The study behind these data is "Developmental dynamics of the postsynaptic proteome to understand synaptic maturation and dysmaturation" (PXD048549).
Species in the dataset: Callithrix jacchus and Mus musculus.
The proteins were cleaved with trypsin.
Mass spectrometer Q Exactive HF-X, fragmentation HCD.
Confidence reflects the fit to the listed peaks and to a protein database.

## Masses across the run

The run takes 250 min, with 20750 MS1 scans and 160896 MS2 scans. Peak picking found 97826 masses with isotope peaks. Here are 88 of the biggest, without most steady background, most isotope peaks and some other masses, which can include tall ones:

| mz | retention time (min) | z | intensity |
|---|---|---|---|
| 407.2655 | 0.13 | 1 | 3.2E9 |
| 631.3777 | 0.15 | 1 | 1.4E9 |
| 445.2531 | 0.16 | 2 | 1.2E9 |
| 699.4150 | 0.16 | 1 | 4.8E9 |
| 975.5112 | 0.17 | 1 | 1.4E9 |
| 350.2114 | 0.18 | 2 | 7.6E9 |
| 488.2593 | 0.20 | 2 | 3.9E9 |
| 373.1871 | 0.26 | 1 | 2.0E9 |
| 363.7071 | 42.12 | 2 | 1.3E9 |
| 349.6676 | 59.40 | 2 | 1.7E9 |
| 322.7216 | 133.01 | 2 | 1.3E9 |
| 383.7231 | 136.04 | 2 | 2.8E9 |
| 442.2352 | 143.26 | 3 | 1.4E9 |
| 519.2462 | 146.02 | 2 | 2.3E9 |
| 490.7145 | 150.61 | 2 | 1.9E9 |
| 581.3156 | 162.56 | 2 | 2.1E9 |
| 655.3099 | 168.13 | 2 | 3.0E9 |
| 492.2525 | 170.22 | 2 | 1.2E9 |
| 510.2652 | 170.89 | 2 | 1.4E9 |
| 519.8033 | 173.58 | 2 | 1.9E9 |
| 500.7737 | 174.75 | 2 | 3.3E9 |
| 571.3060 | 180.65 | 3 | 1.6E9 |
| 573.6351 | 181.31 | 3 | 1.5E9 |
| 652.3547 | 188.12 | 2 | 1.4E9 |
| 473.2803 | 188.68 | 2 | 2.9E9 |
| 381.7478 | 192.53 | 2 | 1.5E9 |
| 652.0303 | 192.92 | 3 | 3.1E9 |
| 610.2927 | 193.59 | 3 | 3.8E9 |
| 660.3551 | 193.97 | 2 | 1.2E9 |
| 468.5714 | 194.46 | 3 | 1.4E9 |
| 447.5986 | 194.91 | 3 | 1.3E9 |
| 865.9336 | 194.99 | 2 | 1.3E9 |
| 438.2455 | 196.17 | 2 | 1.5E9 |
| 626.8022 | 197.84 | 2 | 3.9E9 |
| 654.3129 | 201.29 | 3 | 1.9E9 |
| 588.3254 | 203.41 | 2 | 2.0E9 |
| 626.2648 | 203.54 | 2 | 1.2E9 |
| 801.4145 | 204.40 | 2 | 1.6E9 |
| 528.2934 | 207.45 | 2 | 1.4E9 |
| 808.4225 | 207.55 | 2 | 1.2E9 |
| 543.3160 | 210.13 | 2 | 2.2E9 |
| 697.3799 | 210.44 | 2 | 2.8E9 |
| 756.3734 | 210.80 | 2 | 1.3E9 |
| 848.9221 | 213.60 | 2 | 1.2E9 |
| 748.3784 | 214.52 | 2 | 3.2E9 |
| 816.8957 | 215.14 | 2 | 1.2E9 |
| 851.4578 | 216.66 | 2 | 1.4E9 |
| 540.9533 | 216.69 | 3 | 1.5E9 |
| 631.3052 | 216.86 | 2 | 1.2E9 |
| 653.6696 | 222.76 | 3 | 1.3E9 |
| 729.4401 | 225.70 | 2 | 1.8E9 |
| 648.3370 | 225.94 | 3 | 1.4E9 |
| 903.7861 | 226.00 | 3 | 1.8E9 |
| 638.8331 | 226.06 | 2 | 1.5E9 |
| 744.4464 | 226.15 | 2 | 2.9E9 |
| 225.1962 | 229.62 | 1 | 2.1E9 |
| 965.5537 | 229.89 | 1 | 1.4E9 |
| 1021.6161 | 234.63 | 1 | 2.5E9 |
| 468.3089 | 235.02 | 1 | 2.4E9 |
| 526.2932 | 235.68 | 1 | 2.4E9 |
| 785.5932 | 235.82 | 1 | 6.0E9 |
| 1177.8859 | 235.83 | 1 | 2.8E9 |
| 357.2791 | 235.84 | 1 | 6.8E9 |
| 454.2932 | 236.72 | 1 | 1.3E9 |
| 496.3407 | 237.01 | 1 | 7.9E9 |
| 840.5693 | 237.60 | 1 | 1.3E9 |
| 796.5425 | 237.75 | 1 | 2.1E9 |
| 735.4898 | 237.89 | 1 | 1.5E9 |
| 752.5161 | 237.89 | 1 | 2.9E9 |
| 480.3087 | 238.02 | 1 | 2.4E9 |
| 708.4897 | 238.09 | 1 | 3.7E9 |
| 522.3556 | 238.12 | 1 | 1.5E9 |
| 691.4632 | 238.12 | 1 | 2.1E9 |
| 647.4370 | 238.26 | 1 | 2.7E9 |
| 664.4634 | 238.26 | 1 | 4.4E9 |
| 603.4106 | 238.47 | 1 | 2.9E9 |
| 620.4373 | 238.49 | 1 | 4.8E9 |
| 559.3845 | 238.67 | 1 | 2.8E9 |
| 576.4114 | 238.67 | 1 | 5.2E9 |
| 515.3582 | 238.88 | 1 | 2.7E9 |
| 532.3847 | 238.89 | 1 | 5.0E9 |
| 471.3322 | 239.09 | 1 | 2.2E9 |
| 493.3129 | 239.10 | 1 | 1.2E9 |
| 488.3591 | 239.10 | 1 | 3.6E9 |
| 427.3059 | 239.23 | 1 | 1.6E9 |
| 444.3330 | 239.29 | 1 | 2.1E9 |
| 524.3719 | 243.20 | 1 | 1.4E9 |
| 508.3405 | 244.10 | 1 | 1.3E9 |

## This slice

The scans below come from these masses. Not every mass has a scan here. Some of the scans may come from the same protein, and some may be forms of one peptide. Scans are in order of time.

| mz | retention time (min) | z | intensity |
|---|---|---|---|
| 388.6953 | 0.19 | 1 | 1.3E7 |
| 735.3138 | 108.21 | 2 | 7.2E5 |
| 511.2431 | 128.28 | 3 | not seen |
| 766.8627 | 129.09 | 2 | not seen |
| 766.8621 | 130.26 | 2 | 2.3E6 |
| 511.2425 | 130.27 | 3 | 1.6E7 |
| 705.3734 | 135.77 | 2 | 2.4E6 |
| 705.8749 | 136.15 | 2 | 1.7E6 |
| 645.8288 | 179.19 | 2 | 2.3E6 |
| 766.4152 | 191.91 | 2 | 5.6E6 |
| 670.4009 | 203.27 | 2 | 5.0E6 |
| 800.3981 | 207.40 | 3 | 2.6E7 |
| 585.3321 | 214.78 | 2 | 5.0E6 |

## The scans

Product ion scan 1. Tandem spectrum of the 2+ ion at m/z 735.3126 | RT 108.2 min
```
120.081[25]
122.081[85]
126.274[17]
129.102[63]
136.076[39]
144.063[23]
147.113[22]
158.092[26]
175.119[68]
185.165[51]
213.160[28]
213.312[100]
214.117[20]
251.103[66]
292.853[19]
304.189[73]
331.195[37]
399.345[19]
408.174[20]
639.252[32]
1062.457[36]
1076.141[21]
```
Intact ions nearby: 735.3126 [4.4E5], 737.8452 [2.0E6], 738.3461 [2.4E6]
First choice: not identified

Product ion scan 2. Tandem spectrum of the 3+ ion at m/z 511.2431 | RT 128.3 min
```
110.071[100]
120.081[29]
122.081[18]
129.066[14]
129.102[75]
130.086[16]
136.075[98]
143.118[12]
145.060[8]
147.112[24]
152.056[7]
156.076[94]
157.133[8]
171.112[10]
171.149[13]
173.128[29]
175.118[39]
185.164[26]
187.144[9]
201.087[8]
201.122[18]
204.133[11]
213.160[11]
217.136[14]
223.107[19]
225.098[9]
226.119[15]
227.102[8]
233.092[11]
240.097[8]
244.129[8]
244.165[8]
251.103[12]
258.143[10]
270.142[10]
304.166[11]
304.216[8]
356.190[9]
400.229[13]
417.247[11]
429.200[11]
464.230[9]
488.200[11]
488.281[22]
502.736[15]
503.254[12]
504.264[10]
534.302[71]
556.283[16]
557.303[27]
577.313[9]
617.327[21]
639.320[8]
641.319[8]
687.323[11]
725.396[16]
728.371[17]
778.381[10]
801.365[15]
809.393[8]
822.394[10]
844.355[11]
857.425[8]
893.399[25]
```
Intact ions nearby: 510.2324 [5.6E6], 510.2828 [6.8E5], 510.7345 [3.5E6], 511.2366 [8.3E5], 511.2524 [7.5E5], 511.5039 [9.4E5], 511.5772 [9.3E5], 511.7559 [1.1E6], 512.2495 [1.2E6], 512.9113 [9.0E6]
First choice: VGSHAGDYGAEALER
Confidence: very strong
Protein: Alpha-globin (F6RXY5)
Explained peaks: 110.071 = Imm-H | 129.102 = a2 | 136.075 = Imm-Y | 175.118 = y1 | 226.119 = b3-H2O | 244.129 = b3 | 304.166 = y2 | 417.247 = y3 | 488.281 = y4 | 617.327 = y5 | 728.371 = y7-NH3 | 844.355 = b9

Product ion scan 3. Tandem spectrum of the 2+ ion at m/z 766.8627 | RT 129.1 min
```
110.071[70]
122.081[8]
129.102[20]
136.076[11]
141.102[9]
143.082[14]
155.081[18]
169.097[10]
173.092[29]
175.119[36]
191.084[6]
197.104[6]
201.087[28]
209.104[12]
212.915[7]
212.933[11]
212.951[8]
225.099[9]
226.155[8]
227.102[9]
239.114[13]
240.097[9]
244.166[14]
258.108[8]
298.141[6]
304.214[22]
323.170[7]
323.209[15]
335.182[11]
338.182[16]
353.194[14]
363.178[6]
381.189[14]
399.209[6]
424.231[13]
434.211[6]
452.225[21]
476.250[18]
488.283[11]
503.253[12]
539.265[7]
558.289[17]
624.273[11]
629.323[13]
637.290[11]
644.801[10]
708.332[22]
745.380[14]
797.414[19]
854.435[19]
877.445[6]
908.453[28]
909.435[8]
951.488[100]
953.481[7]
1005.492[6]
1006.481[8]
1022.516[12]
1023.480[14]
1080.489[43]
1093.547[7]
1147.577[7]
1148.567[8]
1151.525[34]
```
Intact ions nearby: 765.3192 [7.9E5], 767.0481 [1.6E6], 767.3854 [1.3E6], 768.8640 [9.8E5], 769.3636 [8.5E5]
First choice: VGSHAGDYGAEALER with an M+1 precursor
Confidence: very strong
Protein: Alpha-globin (F6RXY5)
Explained peaks: 110.071 = Imm-H | 129.102 = a2 | 136.076 = Imm-Y | 175.119 = y1 | 240.097 = internal GAE-H2O | 258.108 = internal GAE | 353.194 = a4 | 363.178 = b4-H2O | 381.189 = b4 | 424.231 = a5 | 434.211 = b5-H2O | 452.225 = b5 | 488.283 = y4 | 624.273 = b7 | 644.801 = y12++ | 745.380 = y7 | 908.453 = y8 | 1023.480 = y9 | 1080.489 = y10 | 1151.525 = y11

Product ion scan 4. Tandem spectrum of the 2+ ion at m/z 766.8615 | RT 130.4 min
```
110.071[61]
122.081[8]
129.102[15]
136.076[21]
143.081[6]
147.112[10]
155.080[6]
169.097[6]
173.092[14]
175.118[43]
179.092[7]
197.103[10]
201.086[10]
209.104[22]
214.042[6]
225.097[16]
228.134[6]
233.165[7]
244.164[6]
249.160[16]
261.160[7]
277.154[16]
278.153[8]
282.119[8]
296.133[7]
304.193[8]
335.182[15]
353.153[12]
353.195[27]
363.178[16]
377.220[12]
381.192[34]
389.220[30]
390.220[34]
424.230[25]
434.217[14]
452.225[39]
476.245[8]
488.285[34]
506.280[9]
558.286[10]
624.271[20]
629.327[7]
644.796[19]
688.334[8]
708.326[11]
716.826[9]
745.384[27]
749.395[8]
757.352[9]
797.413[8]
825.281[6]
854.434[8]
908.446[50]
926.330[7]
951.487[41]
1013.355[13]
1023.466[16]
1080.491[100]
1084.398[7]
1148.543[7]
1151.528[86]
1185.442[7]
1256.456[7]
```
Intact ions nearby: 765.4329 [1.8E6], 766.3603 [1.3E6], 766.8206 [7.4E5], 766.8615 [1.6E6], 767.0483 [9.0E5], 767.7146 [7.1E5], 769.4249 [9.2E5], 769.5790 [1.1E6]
First choice: VGSHAGDYGAEALER with an M+1 precursor
Confidence: very strong
Protein: Alpha-globin (F6RXY5)
Explained peaks: 110.071 = Imm-H | 129.102 = a2 | 136.076 = Imm-Y | 173.092 = internal AE-CO | 175.118 = y1 | 197.103 = internal SH-CO | 201.086 = internal AE | 209.104 = internal HA | 225.097 = internal SH | 282.119 = internal GSH | 296.133 = internal SHA | 353.153 = internal GSHA | 353.195 = a4 | 363.178 = b4-H2O | 381.192 = b4 | 424.230 = a5 | 434.217 = b5-H2O | 452.225 = b5 | 488.285 = y4 | 624.271 = b7 | 644.796 = y12++ | 716.826 = y14++ | 745.384 = y7 | 757.352 = prec-H2O++ | 908.446 = y8 | 1023.466 = y9 | 1080.491 = y10 | 1151.528 = y11

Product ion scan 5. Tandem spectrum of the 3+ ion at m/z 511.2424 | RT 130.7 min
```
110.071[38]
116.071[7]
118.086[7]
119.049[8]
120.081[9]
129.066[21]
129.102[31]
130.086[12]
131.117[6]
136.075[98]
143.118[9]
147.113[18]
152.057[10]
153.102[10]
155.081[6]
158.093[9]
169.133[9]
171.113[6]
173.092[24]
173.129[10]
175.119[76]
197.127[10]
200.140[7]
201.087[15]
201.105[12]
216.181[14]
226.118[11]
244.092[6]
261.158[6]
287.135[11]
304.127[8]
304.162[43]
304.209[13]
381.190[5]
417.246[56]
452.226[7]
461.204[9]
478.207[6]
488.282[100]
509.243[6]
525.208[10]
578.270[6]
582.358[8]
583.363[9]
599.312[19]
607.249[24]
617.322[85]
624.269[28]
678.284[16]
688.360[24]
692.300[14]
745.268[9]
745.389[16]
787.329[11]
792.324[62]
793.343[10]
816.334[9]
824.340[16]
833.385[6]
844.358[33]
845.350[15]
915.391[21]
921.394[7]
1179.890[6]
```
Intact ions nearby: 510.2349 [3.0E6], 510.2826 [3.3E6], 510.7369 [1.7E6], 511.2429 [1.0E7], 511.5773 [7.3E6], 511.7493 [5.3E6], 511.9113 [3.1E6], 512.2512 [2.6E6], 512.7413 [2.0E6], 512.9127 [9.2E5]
Same precursor as scan 2, but 2 min later. The peaks in common include that scan's b9, y1, y2, y3, y4 and y5.
First choice: VGSHAGDYGAEALER
Confidence: very strong
Protein: Alpha-globin (F6RXY5)
Explained peaks: 110.071 = Imm-H | 129.066 = internal AG | 129.102 = a2 | 136.075 = Imm-Y | 158.093 = y1-NH3 | 173.092 = internal AE-CO | 175.119 = y1 | 201.087 = internal AE | 226.118 = b3-H2O | 244.092 = internal AGD | 287.135 = y2-NH3 | 304.162 = y2 | 381.190 = b4 | 417.246 = y3 | 452.226 = b5 | 488.282 = y4 | 509.243 = b6 | 599.312 = y5-H2O | 617.322 = y5 | 624.269 = b7 | 688.360 = y6 | 745.389 = y7 | 787.329 = b8 | 844.358 = b9 | 915.391 = b10

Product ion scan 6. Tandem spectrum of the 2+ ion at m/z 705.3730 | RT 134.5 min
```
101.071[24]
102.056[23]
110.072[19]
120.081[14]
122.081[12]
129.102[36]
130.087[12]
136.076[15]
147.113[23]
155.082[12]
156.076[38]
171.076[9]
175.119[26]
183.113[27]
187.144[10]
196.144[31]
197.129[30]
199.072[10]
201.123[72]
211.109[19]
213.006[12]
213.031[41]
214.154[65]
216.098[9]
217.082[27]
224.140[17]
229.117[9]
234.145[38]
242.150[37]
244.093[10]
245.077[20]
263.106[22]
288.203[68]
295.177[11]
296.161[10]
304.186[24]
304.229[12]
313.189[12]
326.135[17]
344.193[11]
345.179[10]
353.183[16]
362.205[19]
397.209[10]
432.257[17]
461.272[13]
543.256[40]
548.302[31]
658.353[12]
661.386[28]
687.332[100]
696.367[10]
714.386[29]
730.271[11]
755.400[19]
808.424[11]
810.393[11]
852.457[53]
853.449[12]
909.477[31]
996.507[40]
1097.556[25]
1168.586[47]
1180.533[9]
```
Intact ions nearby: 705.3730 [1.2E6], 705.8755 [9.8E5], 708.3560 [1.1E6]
First choice: QIATSGPPPESGLR
Confidence: very strong
Protein: a variant or close relative of Coiled-coil domain containing 179 (CCDC179, A0A2R8M422)
Explained peaks: 101.071 = a1 | 102.056 = Imm-E | 175.119 = y1 | 214.154 = a2 | 224.140 = b2-H2O | 242.150 = b2 | 288.203 = y2 | 295.177 = b3-H2O | 296.161 = b3-NH3 | 313.189 = b3 | 397.209 = b4-NH3 | 432.257 = y4 | 658.353 = y6 | 696.367 = prec-H2O++ | 755.400 = y7 | 852.457 = y8 | 909.477 = y9 | 996.507 = y10 | 1097.556 = y11 | 1168.586 = y12

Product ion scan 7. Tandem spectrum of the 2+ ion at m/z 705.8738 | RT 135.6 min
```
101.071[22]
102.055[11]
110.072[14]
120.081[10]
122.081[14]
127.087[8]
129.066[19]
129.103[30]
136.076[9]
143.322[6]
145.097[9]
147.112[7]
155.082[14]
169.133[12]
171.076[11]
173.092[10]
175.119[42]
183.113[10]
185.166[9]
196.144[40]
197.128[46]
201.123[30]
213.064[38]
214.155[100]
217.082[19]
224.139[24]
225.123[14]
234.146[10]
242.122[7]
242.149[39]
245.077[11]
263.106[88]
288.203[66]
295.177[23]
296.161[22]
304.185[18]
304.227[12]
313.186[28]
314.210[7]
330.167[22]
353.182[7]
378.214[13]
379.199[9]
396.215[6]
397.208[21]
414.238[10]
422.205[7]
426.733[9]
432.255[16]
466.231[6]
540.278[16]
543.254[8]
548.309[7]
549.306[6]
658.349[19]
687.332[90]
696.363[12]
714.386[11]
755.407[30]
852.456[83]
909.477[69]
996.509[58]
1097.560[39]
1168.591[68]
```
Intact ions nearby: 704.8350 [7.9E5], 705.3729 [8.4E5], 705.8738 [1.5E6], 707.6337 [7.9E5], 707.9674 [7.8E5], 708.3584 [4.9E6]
First choice: QIATSGPPPESGLR with an M+1 precursor
Confidence: very strong
Protein: a variant or close relative of Coiled-coil domain containing 179 (CCDC179, A0A2R8M422)
Explained peaks: 101.071 = a1 | 102.055 = Imm-E | 127.087 = internal GP-CO | 145.097 = internal AT-CO | 155.082 = internal GP | 173.092 = internal AT | 175.119 = y1 | 214.155 = a2 | 217.082 = internal ES | 224.139 = b2-H2O | 225.123 = b2-NH3 | 242.149 = b2 | 288.203 = y2 | 295.177 = b3-H2O | 296.161 = b3-NH3 | 313.186 = b3 | 397.208 = b4-NH3 | 414.238 = b4 | 426.733 = y8++ | 432.255 = y4 | 540.278 = b6-H2O | 658.349 = y6 | 696.363 = prec-H2O++ | 755.407 = y7 | 852.456 = y8 | 909.477 = y9 | 996.509 = y10 | 1097.560 = y11 | 1168.591 = y12

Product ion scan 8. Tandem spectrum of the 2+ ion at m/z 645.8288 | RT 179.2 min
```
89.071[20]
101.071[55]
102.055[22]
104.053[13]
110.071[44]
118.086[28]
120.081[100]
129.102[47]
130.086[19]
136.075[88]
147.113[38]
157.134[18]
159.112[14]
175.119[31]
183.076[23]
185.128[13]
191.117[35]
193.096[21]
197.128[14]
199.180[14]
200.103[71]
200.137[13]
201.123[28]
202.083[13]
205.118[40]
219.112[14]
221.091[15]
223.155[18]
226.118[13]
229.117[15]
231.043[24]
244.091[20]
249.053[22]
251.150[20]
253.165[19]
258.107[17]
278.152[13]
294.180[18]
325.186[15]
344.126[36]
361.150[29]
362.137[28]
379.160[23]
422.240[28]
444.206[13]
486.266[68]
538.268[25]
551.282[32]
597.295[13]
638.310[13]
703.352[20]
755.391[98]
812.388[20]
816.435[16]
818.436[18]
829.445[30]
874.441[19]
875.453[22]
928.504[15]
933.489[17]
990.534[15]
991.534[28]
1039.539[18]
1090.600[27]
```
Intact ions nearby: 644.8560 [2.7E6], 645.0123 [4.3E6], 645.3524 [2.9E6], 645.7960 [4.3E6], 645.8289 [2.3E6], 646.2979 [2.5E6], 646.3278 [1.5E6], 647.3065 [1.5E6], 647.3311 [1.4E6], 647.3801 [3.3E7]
First choice: C(cm)SLVTLEPGANK with an M+1 precursor
Confidence: moderate
Protein: Trafficking protein particle complex subunit 10 (TRAPPC10, U3EYQ7), if the peptide is right
Explained peaks: 102.055 = Imm-E | 129.102 = y1-H2O | 130.086 = y1-NH3 | 147.113 = y1 | 231.043 = b2-H2O | 249.053 = b2 | 344.126 = b3-H2O | 362.137 = b3 | 486.266 = y5 | 597.295 = y6-H2O | 829.445 = y8 | 928.504 = y9

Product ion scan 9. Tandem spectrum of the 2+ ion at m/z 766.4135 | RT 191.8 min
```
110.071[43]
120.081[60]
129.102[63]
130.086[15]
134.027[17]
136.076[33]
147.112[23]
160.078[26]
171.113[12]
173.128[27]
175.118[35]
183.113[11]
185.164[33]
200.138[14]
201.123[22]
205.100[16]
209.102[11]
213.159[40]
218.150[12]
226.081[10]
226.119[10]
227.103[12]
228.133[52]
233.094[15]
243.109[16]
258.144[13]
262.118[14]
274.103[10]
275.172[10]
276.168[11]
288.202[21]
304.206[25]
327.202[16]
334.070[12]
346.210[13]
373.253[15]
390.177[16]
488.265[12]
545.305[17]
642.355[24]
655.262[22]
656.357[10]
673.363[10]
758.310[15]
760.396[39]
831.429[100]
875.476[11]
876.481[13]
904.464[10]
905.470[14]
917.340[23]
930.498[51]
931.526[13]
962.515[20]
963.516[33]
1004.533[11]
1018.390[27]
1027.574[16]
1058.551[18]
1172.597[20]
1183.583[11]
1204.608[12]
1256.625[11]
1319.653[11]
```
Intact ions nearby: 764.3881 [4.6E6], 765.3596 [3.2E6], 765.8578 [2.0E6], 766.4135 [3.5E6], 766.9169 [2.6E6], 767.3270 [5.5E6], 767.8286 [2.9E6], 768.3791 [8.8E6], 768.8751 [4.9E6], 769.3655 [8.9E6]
First choice: VLFNQVASQGDVVR
Confidence: very strong
Protein: Bifunctional glutamate/proline--tRNA ligase (EPRS, A0A8J8YPR6)
Explained peaks: 120.081 = Imm-F | 175.118 = y1 | 185.164 = a2 | 213.159 = b2 | 258.144 = internal VAS | 373.253 = y3 | 390.177 = internal FNQ | 545.305 = y5 | 673.363 = y6 | 760.396 = y7 | 831.429 = y8 | 930.498 = y9 | 1058.551 = y10 | 1172.597 = y11 | 1319.653 = y12

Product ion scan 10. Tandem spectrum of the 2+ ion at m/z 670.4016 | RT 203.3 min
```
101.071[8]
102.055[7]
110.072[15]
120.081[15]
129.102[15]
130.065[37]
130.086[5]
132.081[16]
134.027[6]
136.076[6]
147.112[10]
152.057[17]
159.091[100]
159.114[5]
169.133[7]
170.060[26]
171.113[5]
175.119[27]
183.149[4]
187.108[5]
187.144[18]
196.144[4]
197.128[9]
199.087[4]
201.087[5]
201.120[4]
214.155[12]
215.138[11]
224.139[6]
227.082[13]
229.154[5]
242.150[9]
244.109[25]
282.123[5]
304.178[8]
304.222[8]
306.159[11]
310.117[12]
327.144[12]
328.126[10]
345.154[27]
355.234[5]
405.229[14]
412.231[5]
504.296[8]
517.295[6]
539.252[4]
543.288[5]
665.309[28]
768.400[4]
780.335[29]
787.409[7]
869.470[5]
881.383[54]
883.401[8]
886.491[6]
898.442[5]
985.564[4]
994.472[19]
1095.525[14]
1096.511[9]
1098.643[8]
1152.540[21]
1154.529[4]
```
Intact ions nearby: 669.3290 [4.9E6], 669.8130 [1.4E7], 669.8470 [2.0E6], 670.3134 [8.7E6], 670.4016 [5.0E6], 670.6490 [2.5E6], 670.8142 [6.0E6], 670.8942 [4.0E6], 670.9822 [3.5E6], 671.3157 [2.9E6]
First choice: QLLVQQLGLAEK
Confidence: strong
Protein: Rho guanine nucleotide exchange factor 12 (ARHGEF12, A0A8I3WFF5)
Explained peaks: 101.071 = a1 | 102.055 = Imm-E | 129.102 = y1-H2O | 130.086 = y1-NH3 | 147.112 = y1 | 214.155 = a2 | 224.139 = b2-H2O | 242.150 = b2 | 355.234 = b3 | 517.295 = y5 | 869.470 = y8-NH3 | 886.491 = y8 | 985.564 = y9 | 1098.643 = y10

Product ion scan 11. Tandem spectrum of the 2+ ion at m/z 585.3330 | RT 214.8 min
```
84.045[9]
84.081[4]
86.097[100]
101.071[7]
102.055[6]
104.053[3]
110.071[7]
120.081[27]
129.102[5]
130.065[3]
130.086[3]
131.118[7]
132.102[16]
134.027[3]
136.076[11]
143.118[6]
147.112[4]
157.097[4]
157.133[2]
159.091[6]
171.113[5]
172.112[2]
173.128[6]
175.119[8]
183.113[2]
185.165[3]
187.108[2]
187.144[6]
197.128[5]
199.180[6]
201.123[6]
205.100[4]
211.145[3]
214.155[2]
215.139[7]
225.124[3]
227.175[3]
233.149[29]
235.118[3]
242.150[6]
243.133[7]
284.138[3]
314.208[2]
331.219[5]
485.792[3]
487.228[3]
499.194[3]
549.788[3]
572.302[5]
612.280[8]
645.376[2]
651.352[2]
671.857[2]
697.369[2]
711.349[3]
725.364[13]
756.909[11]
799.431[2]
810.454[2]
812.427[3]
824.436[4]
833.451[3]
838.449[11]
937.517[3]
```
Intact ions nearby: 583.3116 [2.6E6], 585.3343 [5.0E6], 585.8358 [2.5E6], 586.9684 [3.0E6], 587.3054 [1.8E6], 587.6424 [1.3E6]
First choice: LLSHC(cm)LLVTL
Confidence: very strong
Protein: Alpha-globin (F6RXY5)
Explained peaks: 86.097 = Imm-L/I | 110.071 = Imm-H | 132.102 = y1 | 173.128 = internal LS-CO | 183.113 = internal LS-H2O | 199.180 = a2 | 201.123 = internal LS | 215.139 = y2-H2O | 227.175 = b2 | 233.149 = y2 | 314.208 = b3 | 499.194 = internal LSHC(cm) | 612.280 = b5 | 697.369 = a6 | 725.364 = b6 | 810.454 = a7 | 838.449 = b7 | 937.517 = b8

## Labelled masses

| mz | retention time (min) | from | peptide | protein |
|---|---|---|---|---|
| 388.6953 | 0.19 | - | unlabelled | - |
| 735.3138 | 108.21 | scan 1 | unlabelled | - |
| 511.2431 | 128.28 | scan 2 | VGSHAGDYGAEALER | Alpha-globin (F6RXY5) |
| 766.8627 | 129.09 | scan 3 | VGSHAGDYGAEALER with an M+1 precursor | Alpha-globin (F6RXY5) |
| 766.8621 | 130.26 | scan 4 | VGSHAGDYGAEALER with an M+1 precursor | Alpha-globin (F6RXY5) |
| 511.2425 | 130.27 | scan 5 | VGSHAGDYGAEALER | Alpha-globin (F6RXY5) |
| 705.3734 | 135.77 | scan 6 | QIATSGPPPESGLR | a variant or close relative of CCDC179 |
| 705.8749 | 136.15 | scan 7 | QIATSGPPPESGLR with an M+1 precursor | a variant or close relative of CCDC179 |
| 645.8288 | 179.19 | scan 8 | C(cm)SLVTLEPGANK with an M+1 precursor (uncertain) | TRAPPC10, if the peptide is right |
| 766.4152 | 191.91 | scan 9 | VLFNQVASQGDVVR | EPRS |
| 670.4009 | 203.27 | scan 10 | QLLVQQLGLAEK | ARHGEF12 |
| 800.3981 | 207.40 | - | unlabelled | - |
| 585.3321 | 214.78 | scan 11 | LLSHC(cm)LLVTL | Alpha-globin (F6RXY5) |

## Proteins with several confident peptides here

- Scans 2, 3, 4, 5 and 11: 2 peptides of Alpha-globin (F6RXY5). These scans cover residues 106-120 and 189-198 of its 230 residues.